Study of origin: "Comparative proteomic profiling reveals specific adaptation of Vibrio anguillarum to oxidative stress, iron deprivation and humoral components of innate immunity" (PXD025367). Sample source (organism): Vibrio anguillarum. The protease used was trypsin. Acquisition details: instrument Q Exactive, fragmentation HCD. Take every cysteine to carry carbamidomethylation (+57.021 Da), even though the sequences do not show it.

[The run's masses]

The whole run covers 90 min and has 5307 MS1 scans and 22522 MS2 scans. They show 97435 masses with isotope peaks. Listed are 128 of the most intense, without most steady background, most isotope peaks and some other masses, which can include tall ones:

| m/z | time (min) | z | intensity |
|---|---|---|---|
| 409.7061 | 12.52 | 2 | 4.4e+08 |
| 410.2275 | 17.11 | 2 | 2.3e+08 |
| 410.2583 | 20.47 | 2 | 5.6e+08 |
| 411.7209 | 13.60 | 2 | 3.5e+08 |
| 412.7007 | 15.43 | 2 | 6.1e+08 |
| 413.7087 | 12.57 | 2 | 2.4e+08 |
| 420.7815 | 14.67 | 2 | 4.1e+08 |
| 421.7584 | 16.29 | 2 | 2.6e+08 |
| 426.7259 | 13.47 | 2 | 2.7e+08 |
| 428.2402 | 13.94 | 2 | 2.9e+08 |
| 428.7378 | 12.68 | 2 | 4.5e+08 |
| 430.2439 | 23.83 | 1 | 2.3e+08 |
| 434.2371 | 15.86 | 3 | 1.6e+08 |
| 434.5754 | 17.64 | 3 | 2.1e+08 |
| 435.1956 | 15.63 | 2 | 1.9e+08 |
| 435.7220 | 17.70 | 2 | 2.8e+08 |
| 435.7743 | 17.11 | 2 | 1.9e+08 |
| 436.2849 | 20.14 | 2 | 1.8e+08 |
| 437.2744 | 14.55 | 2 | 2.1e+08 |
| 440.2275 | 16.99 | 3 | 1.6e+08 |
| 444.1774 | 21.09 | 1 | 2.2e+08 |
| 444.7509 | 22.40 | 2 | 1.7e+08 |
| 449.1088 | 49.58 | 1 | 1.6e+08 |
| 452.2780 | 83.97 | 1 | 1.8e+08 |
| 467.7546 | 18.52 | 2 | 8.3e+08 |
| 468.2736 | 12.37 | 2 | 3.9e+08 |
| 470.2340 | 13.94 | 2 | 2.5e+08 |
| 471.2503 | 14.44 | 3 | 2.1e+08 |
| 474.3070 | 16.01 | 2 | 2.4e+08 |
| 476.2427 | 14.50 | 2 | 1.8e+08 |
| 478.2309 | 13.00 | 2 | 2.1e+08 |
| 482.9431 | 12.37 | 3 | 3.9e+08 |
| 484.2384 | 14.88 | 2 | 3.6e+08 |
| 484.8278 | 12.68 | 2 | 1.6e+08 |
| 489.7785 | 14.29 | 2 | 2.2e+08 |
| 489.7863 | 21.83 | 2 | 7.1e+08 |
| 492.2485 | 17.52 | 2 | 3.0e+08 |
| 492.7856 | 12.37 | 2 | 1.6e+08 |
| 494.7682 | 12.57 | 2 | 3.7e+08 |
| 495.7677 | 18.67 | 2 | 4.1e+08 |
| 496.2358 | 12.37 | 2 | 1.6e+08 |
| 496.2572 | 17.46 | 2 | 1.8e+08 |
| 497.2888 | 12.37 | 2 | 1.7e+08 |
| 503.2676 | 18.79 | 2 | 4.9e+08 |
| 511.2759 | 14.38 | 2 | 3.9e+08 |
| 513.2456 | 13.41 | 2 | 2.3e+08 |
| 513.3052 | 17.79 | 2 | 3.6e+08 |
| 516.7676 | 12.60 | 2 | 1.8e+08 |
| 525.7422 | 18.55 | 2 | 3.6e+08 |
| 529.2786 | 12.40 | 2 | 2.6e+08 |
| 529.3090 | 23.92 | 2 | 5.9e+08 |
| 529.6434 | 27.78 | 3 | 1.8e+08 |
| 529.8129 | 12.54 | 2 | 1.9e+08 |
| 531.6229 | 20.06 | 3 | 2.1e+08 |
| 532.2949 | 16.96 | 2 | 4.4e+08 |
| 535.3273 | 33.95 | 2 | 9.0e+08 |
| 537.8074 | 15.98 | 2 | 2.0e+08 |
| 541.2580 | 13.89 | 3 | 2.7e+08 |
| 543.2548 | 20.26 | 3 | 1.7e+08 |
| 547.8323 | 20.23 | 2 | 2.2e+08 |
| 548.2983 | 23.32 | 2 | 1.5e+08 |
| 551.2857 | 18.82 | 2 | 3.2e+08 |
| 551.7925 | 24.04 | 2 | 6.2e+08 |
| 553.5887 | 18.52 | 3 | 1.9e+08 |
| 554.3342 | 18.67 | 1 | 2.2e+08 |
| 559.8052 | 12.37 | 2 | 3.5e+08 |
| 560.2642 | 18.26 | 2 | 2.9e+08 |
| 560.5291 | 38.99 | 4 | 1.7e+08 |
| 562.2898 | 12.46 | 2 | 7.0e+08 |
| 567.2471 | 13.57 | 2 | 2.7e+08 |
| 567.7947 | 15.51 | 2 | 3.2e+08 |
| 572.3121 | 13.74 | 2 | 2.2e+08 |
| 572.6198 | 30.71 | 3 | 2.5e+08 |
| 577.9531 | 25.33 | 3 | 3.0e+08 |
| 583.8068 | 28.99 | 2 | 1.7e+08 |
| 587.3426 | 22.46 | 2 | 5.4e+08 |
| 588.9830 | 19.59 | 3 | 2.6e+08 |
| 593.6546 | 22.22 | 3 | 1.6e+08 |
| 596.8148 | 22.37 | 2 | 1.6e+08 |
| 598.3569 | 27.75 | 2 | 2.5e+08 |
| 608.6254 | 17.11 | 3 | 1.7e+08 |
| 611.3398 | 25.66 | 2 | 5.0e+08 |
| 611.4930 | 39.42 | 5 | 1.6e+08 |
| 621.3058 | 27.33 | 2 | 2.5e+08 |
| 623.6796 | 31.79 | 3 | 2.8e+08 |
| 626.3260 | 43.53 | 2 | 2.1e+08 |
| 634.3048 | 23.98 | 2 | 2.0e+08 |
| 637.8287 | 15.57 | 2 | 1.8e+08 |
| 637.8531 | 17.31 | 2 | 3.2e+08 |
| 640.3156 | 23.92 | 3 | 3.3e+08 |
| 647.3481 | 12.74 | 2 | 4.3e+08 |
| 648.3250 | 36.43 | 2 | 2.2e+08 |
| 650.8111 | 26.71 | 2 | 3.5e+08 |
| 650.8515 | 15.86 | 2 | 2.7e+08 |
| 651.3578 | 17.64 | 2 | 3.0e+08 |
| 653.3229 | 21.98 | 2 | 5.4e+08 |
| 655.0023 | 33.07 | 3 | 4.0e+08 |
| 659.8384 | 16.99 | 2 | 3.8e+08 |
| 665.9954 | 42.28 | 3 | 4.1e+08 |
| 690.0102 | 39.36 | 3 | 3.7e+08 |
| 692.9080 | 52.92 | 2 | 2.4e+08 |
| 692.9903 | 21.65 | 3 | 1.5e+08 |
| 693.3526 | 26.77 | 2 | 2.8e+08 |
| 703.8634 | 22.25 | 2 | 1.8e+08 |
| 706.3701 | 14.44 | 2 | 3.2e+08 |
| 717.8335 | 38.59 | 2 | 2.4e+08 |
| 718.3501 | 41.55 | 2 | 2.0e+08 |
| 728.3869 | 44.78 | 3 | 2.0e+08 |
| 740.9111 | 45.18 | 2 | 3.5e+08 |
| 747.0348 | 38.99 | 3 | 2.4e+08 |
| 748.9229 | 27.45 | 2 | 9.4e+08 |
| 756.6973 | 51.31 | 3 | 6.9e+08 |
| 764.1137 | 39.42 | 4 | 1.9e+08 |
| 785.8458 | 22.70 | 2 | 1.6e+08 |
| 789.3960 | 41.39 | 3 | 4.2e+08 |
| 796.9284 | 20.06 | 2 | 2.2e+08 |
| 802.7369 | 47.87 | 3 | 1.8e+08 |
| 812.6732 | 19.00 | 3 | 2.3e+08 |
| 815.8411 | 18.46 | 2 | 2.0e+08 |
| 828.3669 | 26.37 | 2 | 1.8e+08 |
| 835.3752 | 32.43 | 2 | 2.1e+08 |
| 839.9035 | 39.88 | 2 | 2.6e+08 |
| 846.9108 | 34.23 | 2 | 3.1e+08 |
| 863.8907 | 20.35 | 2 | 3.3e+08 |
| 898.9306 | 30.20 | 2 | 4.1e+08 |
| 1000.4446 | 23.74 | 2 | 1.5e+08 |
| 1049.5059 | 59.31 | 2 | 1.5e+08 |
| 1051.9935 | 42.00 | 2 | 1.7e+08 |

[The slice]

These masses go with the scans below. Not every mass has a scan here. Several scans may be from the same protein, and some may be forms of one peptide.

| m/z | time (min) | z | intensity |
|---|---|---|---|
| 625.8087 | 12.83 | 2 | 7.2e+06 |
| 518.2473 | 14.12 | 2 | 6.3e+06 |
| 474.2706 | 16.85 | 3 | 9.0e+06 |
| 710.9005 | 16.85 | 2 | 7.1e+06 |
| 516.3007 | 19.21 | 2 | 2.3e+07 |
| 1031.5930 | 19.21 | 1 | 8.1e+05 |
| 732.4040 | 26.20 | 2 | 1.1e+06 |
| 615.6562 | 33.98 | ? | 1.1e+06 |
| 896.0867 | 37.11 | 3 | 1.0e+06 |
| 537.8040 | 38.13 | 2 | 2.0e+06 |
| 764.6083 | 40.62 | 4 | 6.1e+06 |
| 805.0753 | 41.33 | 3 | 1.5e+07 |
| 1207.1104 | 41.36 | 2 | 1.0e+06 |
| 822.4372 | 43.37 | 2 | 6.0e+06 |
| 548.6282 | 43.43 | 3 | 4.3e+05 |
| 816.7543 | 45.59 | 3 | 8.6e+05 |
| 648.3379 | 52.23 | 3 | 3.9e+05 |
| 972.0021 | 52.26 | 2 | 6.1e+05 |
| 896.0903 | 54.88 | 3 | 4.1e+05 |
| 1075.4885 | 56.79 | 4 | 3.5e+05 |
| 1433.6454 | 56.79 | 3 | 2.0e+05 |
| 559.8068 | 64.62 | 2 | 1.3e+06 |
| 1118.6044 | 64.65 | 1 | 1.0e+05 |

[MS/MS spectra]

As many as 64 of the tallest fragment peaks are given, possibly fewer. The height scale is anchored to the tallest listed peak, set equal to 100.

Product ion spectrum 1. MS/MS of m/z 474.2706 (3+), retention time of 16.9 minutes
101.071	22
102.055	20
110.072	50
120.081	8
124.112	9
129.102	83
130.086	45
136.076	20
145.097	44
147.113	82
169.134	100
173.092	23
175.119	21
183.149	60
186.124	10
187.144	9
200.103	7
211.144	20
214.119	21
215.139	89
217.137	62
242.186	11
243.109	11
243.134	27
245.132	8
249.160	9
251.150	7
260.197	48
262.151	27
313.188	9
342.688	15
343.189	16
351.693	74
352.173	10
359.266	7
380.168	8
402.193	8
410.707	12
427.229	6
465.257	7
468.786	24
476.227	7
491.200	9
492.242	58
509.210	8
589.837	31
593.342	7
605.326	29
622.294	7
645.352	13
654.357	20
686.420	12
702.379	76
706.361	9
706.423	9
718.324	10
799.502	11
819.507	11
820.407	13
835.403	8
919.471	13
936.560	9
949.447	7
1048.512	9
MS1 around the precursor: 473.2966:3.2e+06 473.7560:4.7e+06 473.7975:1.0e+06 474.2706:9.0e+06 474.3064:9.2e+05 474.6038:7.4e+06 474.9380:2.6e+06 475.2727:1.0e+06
ID: IEGGQHLNVNVLK
Est. probability: 99%
Peak annotations:
  101.071 imm. Q
  102.055 imm. E
  110.072 imm. H
  129.102 y1-H2O
  130.086 y1-NH3
  147.113 y1
  215.139 a2
  242.186 y2-H2O
  243.109 internal GGQ
  243.134 b2
  260.197 y2
  313.188 internal VNV
  359.266 y3
  380.168 internal GGQH
  427.229 internal NVNV
  468.786 y8²⁺
  589.837 y11²⁺
  622.294 b6
  645.352 y12-H2O²⁺
  654.357 y12²⁺
  686.420 y6
  799.502 y7
  936.560 y8

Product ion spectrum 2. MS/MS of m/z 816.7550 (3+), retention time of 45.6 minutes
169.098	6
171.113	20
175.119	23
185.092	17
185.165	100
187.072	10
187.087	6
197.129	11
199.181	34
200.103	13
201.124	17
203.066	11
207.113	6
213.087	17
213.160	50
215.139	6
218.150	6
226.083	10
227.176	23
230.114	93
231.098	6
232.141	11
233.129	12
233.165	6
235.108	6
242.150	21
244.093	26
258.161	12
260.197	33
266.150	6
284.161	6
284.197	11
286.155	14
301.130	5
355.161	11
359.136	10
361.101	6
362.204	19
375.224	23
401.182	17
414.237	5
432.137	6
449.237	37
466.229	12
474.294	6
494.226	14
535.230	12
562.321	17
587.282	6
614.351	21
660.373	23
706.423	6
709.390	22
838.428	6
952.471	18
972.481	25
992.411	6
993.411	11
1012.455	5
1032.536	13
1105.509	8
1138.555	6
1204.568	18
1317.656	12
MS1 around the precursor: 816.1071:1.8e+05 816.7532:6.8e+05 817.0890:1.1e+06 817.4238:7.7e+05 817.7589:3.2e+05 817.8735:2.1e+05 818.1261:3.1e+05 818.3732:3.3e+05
ID: KGDLSIWGDPSVLQNEFLSGSAK
Est. probability: 90%
Peak annotations:
  169.098 b2-NH3
  201.124 y2-NH3
  218.150 y2
  362.204 y4
  414.237 b4
  449.237 y5
  562.321 y6
  614.351 b6
  709.390 y7
  838.428 y8
  952.471 y9
  972.481 b9
  1138.555 b11-H2O
Probably co-isolated: IVAYYHVGADDLVADSVWVDIK (3+, m/z 816.75): b2 213.160, y2 260.197, b3 284.197, y3 375.224, y4 474.294, y5 660.373, y9 1032.536, b11 1204.568, b12 1317.656

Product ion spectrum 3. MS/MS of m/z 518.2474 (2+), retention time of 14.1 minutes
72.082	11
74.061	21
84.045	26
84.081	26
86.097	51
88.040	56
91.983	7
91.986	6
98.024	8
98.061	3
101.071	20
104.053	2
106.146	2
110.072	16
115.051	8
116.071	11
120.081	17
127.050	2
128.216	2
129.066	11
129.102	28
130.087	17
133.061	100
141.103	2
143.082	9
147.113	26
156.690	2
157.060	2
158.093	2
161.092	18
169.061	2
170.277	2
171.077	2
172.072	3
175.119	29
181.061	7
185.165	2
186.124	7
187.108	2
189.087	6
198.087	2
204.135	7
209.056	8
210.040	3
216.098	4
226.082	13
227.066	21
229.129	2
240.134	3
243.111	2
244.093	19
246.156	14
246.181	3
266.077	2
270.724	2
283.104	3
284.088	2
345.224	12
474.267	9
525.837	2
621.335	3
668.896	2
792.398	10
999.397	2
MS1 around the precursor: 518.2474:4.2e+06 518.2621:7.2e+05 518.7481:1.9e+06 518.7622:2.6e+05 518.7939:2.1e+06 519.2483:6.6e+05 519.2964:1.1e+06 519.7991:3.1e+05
ID: DQGNFEVAR
Est. probability: 98%
Peak annotations:
  72.082 imm. V
  84.045 imm. E-H2O
  88.040 a1
  101.071 imm. Q
  120.081 imm. F
  158.093 y1-NH3
  175.119 y1
  216.098 a2
  226.082 b2-H2O
  227.066 b2-NH3
  229.129 y2-NH3
  244.093 b2
  246.156 y2
  283.104 b3-H2O
  284.088 b3-NH3
  345.224 y3
  474.267 y4
  621.335 y5
  792.398 y7

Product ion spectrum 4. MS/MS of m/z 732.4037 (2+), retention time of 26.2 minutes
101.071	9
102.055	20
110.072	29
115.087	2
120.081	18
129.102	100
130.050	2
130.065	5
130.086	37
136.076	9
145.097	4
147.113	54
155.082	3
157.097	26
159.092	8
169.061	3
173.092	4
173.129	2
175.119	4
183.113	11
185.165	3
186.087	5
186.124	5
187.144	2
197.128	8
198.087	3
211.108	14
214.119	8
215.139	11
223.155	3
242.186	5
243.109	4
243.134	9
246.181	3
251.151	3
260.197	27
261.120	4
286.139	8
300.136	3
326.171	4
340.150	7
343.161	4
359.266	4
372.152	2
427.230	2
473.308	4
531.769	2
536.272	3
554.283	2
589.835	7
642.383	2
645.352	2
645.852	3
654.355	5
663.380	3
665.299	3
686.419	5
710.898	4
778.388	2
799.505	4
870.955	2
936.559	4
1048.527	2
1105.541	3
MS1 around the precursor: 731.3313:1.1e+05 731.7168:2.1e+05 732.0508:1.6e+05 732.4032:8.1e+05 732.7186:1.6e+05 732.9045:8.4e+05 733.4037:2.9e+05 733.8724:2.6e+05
Relative to scan 1, the neutral mass is about 43.00 Da heavier. Recurring here: that scan's y1, y2, y3, y6, y7, y8, y11²⁺ and y12²⁺. Shifted by that mass: scan 1's b2 to 286.139, b6 to 665.299.
ID: [Carbamyl]-IEGGQHLNVNVLK
Est. probability: 90%
Peak annotations:
  101.071 imm. Q
  102.055 imm. E
  110.072 imm. H
  129.102 a1
  130.086 y1-NH3
  147.113 y1
  157.097 b1
  186.087 internal GQ
  186.124 internal NV-CO
  214.119 internal NV
  223.155 internal HL-CO
  242.186 y2-H2O
  243.109 internal GGQ
  251.151 internal HL
  260.197 y2
  286.139 b2
  343.161 b3
  359.266 y3
  372.152 internal EGGQ
  427.230 internal NVNV
  473.308 y4
  589.835 y11²⁺
  645.352 y12-H2O²⁺
  654.355 y12²⁺
  665.299 b6
  686.419 y6
  778.388 b7
  799.505 y7
  936.559 y8
  1105.541 b10

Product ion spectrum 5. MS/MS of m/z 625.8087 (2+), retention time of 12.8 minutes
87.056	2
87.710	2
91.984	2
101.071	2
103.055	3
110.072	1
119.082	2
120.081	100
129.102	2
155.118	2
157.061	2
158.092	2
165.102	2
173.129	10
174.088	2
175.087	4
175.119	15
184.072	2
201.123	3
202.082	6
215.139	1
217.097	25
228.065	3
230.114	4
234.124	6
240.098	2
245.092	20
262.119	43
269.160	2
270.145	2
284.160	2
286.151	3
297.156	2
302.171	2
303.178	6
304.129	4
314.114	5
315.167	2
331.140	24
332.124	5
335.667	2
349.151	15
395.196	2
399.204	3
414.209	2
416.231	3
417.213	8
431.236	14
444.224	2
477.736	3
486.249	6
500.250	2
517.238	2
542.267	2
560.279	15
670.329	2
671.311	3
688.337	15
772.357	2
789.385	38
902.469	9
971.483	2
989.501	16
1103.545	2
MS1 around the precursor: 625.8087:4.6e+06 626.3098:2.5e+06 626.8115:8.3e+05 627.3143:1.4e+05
ID: FNSLTQEQQR
Est. probability: 99%
Peak annotations:
  87.056 imm. N
  101.071 imm. Q
  120.081 imm. F
  158.092 y1-NH3
  173.129 internal SL-CO
  174.088 internal NS-CO
  175.119 y1
  184.072 internal NS-H2O
  201.123 internal SL
  202.082 internal NS
  215.139 internal LT
  230.114 internal TQ
  234.124 a2
  245.092 b2-NH3
  262.119 b2
  284.160 internal SLT-H2O
  286.151 y2-NH3
  297.156 internal NSL-H2O
  302.171 internal SLT
  303.178 y2
  315.167 internal NSL
  331.140 b3-H2O
  332.124 b3-NH3
  335.667 y5-H2O²⁺
  349.151 b3
  395.196 y6²⁺
  414.209 y3-NH3
  431.236 y3
  444.224 b4-H2O
  486.249 y8-H2O²⁺
  542.267 y4-H2O
  560.279 y4
  670.329 y5-H2O
  671.311 y5-NH3
  688.337 y5
  772.357 y6-NH3
  789.385 y6
  902.469 y7
  971.483 y8-H2O
  989.501 y8
  1103.545 y9

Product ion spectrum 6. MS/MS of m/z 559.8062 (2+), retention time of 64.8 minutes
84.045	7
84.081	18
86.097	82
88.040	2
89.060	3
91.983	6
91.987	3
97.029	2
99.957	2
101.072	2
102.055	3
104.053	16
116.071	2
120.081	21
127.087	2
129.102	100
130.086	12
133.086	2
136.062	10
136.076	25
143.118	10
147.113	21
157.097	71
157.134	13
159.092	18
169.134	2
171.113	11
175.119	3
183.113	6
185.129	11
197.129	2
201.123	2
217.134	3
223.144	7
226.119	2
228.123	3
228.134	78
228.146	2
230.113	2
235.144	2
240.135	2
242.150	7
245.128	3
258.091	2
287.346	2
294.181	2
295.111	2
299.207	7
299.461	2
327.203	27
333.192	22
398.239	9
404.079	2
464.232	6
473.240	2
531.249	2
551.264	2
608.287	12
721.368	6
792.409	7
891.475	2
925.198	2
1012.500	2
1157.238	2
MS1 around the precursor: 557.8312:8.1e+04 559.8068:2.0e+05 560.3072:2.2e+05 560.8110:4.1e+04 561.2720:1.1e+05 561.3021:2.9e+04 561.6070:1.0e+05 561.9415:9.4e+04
ID: [Carbamyl]-IAVALGSMWK
Est. probability: 90%
Peak annotations:
  84.081 imm. K-NH3
  86.097 imm. L/I
  104.053 imm. M
  129.102 a1
  130.086 y1-NH3
  143.118 internal AV-CO
  147.113 y1
  157.097 b1
  157.134 internal AL-CO
  159.092 imm. W
  171.113 internal AV
  185.129 internal AL
  228.134 b2
  242.150 internal AVA
  299.207 a3
  327.203 b3
  333.192 y2
  398.239 b4
  464.232 y3
  551.264 y4
  608.287 y5
  721.368 y6
  792.409 y7
  891.475 y8

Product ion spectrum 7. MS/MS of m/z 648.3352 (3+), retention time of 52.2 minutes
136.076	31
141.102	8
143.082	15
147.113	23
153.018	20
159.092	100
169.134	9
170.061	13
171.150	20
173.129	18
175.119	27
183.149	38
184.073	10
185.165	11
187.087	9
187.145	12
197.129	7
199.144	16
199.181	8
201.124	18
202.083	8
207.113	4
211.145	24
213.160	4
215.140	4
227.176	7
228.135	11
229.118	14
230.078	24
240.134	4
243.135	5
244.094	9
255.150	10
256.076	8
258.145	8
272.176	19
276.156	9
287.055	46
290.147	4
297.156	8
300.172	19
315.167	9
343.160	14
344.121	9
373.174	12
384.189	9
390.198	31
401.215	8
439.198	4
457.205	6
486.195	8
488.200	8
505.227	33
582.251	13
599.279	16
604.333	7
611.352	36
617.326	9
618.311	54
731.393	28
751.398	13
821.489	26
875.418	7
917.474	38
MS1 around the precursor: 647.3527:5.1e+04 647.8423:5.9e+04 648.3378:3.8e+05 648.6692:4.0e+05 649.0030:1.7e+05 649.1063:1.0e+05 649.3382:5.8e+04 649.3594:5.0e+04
ID: AANDNLLNSIWLLDNEK
Est. probability: 99%
Peak annotations:
  143.082 b2
  147.113 y1
  159.092 imm. W
  187.087 y3-NH3²⁺
  258.145 y2-H2O
  276.156 y2
  297.156 internal LNS-H2O
  315.167 internal LNS
  343.160 internal DNL
  344.121 internal NDN
  373.174 y3-NH3
  390.198 y3
  457.205 internal NDNL
  486.195 b5
  488.200 y4-NH3
  505.227 y4
  582.251 b6-NH3
  599.279 b6
  618.311 y5
  731.393 y6
  917.474 y7

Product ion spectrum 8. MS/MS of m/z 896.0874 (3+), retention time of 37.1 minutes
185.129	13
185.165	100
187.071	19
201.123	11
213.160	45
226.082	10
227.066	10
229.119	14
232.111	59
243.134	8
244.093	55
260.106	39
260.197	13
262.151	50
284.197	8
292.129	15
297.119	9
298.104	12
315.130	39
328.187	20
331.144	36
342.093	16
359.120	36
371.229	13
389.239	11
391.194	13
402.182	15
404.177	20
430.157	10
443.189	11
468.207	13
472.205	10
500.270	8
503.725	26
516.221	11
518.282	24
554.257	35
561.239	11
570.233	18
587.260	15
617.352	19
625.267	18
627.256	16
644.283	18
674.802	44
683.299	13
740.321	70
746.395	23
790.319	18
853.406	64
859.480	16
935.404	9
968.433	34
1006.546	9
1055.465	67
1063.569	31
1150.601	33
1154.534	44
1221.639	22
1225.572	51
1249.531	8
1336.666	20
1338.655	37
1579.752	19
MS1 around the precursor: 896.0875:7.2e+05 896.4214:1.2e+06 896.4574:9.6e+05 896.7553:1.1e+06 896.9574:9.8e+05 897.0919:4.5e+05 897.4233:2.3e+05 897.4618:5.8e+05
ID: CVAANAGYQADQVIAVSDLGEYESR
Est. probability: 99%
Peak annotations:
  185.129 internal IA
  187.071 internal AD
  201.123 internal DL-CO
  229.119 internal DL
  232.111 a2
  244.093 internal DQ
  260.106 b2
  262.151 y2
  284.197 internal VIA
  292.129 internal YQ
  315.130 internal QAD
  331.144 b3
  371.229 internal IAVS
  391.194 y3
  402.182 b4
  443.189 internal QADQ
  516.221 b5
  554.257 y4
  570.233 b6-NH3
  587.260 b6
  627.256 b7-NH3
  644.283 b7
  683.299 y5
  740.321 y6
  790.319 b8-NH3
  853.406 y7
  935.404 b9
  968.433 y8
  1055.465 y9
  1154.534 y10
  1225.572 y11
  1249.531 b12
  1338.655 y12
Probably co-isolated: VIDQDASGFIEVEELK (2+, m/z 896.46): b2 213.160, y2 260.197, b3 328.187, y3 389.239, y4 518.282, y5 617.352, y6 746.395, y7 859.480, y8 1006.546, y9 1063.569, y10 1150.601, y11 1221.639, y12 1336.666, y14 1579.752

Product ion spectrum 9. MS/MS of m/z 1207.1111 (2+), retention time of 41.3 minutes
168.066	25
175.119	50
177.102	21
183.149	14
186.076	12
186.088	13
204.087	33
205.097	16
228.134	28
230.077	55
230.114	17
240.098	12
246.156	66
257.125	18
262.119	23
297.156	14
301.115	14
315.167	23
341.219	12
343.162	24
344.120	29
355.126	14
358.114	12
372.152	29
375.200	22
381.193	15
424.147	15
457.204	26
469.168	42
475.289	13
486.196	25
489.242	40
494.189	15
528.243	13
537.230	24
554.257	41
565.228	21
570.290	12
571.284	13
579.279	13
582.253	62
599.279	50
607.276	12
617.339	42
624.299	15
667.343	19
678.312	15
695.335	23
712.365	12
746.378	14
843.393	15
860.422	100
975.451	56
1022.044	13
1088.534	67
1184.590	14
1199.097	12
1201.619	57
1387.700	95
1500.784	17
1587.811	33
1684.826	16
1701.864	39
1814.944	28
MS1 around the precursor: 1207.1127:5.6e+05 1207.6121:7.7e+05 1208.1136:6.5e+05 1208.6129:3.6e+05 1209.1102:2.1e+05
Against scan 7, the neutral mass is about 470.22 Da heavier. Recurring here: scan 7's b5 and b6. Moved by the same mass: scan 7's y1 to 617.339 (y5 here), y2 to 746.378 (y6 here), y3 to 860.422 (y7 here), y4 to 975.451 (y8 here), y5 to 1088.534 (y9 here).
ID: AANDNLLNSIWLLDNEKNEAR
Est. probability: 99%
Peak annotations:
  175.119 y1
  186.088 internal AN
  228.134 internal NL
  230.077 internal ND
  240.098 b3-NH3
  246.156 y2
  257.125 b3
  297.156 internal LNS-H2O
  301.115 internal AND
  315.167 internal LNS
  341.219 internal NLL
  343.162 internal DNL
  344.120 internal NDN
  355.126 b4-NH3
  372.152 b4
  375.200 y3
  457.204 internal NDNL
  469.168 b5-NH3
  486.196 b5
  489.242 y4
  571.284 a6
  582.253 b6-NH3
  599.279 b6
  617.339 y5
  695.335 b7-NH3
  712.365 b7
  746.378 y6
  843.393 y7-NH3
  860.422 y7
  975.451 y8
  1088.534 y9
  1184.590 y10-NH3
  1201.619 y10
  1387.700 y11
  1500.784 y12
  1587.811 y13
  1684.826 y14-NH3
  1701.864 y14
  1814.944 y15

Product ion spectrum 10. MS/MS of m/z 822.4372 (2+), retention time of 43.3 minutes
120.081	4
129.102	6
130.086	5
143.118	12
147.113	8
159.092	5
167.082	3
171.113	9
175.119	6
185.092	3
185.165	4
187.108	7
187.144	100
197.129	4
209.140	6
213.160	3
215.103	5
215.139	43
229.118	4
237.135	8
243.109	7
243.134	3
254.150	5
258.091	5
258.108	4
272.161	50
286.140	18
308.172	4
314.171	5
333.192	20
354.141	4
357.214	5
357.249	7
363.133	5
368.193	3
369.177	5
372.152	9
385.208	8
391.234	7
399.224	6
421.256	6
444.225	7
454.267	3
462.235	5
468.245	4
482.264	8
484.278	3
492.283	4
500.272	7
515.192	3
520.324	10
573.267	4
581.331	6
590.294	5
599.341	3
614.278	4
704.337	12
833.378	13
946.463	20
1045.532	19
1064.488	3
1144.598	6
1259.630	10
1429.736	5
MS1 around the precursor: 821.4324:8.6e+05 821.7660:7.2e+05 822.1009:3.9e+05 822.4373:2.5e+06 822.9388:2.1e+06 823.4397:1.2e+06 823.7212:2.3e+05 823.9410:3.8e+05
ID: TLGLDVVLENQEWK
Est. probability: 99%
Peak annotations:
  129.102 y1-H2O
  130.086 y1-NH3
  143.118 internal LG-CO
  147.113 y1
  159.092 imm. W
  171.113 internal LG
  185.165 internal VL-CO
  187.108 internal DV-CO
  187.144 a2
  197.129 b2-H2O
  213.160 internal VL
  215.103 internal DV
  215.139 b2
  229.118 internal LD
  243.109 internal NQ
  243.134 internal LE
  254.150 b3-H2O
  258.108 internal QE
  272.161 b3
  286.140 internal GLD
  314.171 internal DVV
  333.192 y2
  354.141 internal ENQ-H2O
  372.152 internal ENQ
  385.208 internal GLDV
  399.224 internal LGLD
  444.225 y3-H2O
  462.235 y3
  482.264 b5-H2O
  500.272 b5
  573.267 y4-NH3
  581.331 b6-H2O
  590.294 y4
  599.341 b6
  704.337 y5
  833.378 y6
  946.463 y7
  1045.532 y8
  1144.598 y9
  1259.630 y10
  1429.736 y12

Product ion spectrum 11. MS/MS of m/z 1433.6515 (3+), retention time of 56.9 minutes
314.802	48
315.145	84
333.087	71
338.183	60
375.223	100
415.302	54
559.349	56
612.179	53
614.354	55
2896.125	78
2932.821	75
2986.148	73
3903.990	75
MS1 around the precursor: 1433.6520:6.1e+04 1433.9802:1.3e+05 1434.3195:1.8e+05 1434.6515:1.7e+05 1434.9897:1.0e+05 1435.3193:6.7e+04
ID: AGWCGDYNEASSFLTLMVSNNTTGGLHYQSAEYDAIIDK
Est. probability: 60%
Peak annotations:
  315.145 b3
  333.087 internal CGD
  375.223 y3
  559.349 y5

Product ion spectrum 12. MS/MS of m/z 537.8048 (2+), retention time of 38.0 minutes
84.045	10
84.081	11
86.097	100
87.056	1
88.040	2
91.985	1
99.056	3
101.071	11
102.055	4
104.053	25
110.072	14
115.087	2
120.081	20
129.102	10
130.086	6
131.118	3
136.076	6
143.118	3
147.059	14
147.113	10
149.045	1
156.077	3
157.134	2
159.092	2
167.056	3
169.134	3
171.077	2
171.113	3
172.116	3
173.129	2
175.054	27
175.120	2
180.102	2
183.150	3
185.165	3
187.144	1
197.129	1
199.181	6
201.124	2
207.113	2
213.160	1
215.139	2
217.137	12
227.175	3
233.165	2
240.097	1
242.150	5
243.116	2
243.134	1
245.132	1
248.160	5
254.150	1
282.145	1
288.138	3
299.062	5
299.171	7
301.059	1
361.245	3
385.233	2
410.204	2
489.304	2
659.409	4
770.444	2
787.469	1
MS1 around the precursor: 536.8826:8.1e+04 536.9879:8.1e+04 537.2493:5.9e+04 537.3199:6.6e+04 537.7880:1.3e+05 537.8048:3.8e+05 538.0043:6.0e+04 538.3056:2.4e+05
ID: [Carbamyl]-MIQGIQITK
Est. probability: 90%
Peak annotations:
  84.045 imm. Q-NH3
  84.081 imm. K-NH3
  86.097 imm. L/I
  101.071 imm. Q
  104.053 imm. M
  129.102 y1-H2O
  130.086 y1-NH3
  143.118 internal GI-CO
  147.059 a1
  147.113 y1
  171.113 internal GI
  175.054 b1
  187.144 internal IT-CO
  197.129 internal IT-H2O
  215.139 internal IT
  242.150 internal IQ
  248.160 y2
  288.138 b2
  299.171 internal IQG
  361.245 y3
  385.233 y7-H2O²⁺
  489.304 y4
  659.409 y6
  770.444 y7-NH3
  787.469 y7

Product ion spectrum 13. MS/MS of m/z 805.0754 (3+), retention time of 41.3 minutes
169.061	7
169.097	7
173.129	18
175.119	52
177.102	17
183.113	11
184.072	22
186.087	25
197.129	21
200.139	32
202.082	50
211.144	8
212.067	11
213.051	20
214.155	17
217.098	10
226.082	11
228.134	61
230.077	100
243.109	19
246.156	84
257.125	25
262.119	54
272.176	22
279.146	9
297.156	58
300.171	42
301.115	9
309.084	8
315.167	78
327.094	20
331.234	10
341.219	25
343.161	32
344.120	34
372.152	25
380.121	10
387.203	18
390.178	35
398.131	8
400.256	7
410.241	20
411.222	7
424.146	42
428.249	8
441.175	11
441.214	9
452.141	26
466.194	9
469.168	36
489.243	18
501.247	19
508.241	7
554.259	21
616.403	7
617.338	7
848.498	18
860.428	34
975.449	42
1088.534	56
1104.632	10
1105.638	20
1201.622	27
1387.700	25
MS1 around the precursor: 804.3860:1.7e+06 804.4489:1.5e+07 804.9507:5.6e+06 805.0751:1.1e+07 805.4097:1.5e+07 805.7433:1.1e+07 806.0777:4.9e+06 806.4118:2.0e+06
The same neutral mass as scan 9, in a different charge state and at about the same time. The peaks in common include that scan's y2, y4, y5, y7, y8, y9, y10 and y11.
ID: AANDNLLNSIWLLDNEKNEAR
Est. probability: 98%
Peak annotations:
  175.119 y1
  246.156 y2
  257.125 b3
  297.156 internal LNS-H2O
  300.171 y5-H2O²⁺
  301.115 internal AND
  315.167 internal LNS
  341.219 internal NLL
  343.161 internal DNL
  344.120 internal NDN
  372.152 b4
  387.203 internal SIW
  428.249 internal LLNS
  469.168 b5-NH3
  489.243 y4
  501.247 internal NSIW
  617.338 y5
  860.428 y7
  975.449 y8
  1088.534 y9
  1201.622 y10
  1387.700 y11

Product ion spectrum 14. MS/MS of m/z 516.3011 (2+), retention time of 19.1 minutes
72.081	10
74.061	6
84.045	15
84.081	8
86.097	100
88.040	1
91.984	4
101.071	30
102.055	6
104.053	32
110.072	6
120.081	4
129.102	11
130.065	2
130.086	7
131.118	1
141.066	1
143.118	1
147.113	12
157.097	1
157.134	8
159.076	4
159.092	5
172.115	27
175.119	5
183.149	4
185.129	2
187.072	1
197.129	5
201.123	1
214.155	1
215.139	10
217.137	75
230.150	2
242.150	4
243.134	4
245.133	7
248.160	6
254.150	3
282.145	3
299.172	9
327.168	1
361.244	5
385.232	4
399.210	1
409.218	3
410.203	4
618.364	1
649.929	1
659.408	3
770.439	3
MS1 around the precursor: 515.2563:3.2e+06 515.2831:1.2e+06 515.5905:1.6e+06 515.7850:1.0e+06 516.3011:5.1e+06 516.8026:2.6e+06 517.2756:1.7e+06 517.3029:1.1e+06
Against scan 12, the neutral mass is about 43.01 Da lighter. Recurring here: scan 12's y1, y2, y3 and y6. Moved by the same mass: scan 12's b2 to 245.133.
ID: MIQGIQITK
Est. probability: 98%
Peak annotations:
  74.061 imm. T
  84.045 imm. Q-NH3
  84.081 imm. K-NH3
  86.097 imm. L/I
  101.071 imm. Q
  104.053 imm. M
  129.102 y1-H2O
  130.086 y1-NH3
  147.113 y1
  197.129 internal IT-H2O
  214.155 internal IQ-CO
  215.139 internal IT
  217.137 a2
  230.150 y2-H2O
  242.150 internal IQ
  245.133 b2
  248.160 y2
  299.172 internal IQG
  361.244 y3
  385.232 y7-H2O²⁺
  659.408 y6
  770.439 y7-NH3

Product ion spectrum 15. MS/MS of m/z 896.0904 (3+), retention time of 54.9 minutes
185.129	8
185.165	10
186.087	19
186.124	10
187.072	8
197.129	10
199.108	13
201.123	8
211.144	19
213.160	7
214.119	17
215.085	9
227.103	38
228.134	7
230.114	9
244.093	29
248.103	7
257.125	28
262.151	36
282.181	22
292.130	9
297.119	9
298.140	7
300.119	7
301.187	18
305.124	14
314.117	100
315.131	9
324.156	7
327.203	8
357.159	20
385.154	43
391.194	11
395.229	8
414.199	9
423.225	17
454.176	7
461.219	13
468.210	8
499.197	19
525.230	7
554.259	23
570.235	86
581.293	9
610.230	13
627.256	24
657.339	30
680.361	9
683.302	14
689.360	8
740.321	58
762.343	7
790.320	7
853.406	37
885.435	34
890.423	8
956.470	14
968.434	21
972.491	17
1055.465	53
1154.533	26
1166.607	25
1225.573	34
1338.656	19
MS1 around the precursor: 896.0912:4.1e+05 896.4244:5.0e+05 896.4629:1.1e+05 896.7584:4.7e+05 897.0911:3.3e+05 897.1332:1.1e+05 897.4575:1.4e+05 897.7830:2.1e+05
The same precursor as scan 8, but 18 min later. The peaks in common include scan 8's y5, y6, y7, y8, y9, y10, y11 and y12.
ID: CVAANAGYQADQVIAVSDLGEYESR
Est. probability: 90%
Peak annotations:
  257.125 internal AAN
  262.151 y2
  292.130 internal AGY
  315.131 internal QAD
  391.194 y3
  414.199 internal ADQV
  499.197 b5-NH3
  554.259 y4
  570.235 b6-NH3
  627.256 b7-NH3
  683.302 y5
  740.321 y6
  790.320 b8-NH3
  853.406 y7
  968.434 y8
  1055.465 y9
  1154.533 y10
  1225.573 y11
  1338.656 y12

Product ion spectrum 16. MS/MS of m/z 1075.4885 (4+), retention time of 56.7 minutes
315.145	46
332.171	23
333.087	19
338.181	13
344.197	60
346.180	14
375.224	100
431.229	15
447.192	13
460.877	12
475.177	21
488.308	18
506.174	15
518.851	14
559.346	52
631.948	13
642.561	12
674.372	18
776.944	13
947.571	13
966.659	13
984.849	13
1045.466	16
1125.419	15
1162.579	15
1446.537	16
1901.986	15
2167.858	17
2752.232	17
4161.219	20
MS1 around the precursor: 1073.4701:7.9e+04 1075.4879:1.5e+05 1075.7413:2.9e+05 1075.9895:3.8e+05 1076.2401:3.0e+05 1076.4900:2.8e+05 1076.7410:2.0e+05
ID: AGWCGDYNEASSFLTLMVSNNTTGGLHYQSAEYDAIIDK
Est. probability: 60%
Peak annotations:
  315.145 b3
  333.087 internal CGD
  346.180 internal TLM
  375.224 y3
  431.229 internal LMVS
  475.177 b4
  488.308 y4
  559.346 y5
  674.372 y6

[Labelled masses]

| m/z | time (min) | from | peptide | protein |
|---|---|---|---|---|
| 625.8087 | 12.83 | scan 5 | FNSLTQEQQR | grcA |
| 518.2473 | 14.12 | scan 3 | DQGNFEVAR | Oligopeptide ABC transporter substrate-binding protein OppA (A0AAW4ACH6) |
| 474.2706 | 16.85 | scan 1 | IEGGQHLNVNVLK | grcA |
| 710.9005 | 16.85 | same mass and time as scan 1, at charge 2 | IEGGQHLNVNVLK | grcA |
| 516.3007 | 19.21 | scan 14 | MIQGIQITK | grcA |
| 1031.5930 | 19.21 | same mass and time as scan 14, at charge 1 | MIQGIQITK | grcA |
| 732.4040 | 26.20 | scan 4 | [Carbamyl]-IEGGQHLNVNVLK | grcA |
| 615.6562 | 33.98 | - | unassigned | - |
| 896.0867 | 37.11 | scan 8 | CVAANAGYQADQVIAVSDLGEYESR | grcA |
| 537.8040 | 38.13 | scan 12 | [Carbamyl]-MIQGIQITK | grcA |
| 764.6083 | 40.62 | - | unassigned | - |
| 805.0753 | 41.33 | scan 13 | AANDNLLNSIWLLDNEKNEAR | grcA |
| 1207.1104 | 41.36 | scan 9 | AANDNLLNSIWLLDNEKNEAR | grcA |
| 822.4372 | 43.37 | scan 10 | TLGLDVVLENQEWK | Oligopeptide ABC transporter substrate-binding protein OppA (A0AAW4ACH6) |
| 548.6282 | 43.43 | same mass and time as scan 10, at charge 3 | TLGLDVVLENQEWK | Oligopeptide ABC transporter substrate-binding protein OppA (A0AAW4ACH6) |
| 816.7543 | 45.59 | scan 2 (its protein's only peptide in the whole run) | KGDLSIWGDPSVLQNEFLSGSAK | ABC transporter substrate-binding protein (A0AAW4AIQ3) (rests on one peptide) |
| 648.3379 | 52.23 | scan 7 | AANDNLLNSIWLLDNEK | grcA |
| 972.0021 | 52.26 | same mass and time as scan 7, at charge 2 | AANDNLLNSIWLLDNEK | grcA |
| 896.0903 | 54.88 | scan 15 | CVAANAGYQADQVIAVSDLGEYESR | grcA |
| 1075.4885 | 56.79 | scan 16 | AGWCGDYNEASSFLTLMVSNNTTGGLHYQSAEYDAIIDK (uncertain) | Oligopeptide ABC transporter substrate-binding protein OppA (A0AAW4ACH6), if the peptide is right |
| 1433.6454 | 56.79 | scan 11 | AGWCGDYNEASSFLTLMVSNNTTGGLHYQSAEYDAIIDK (uncertain) | Oligopeptide ABC transporter substrate-binding protein OppA (A0AAW4ACH6), if the peptide is right |
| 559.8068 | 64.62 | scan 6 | [Carbamyl]-IAVALGSMWK | Oligopeptide ABC transporter substrate-binding protein OppA (A0AAW4ACH6) |
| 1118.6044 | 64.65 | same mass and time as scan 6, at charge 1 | [Carbamyl]-IAVALGSMWK | Oligopeptide ABC transporter substrate-binding protein OppA (A0AAW4ACH6) |

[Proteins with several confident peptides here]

- Scans 1, 4, 5, 7, 8, 9, 12, 13, 14 and 15: 6 peptides of Autonomous glycyl radical cofactor (grcA, A0A191W637). These scans cover residues 1-55, 65-77 and 105-114 of its 125 residues.
- Scans 3, 6 and 10: 3 peptides of Oligopeptide ABC transporter substrate-binding protein OppA (EAY07_03510, A0AAW4ACH6). These scans cover residues 411-420, 422-435 and 442-450 of its 554 residues. Scans 11 and 16 may belong here too.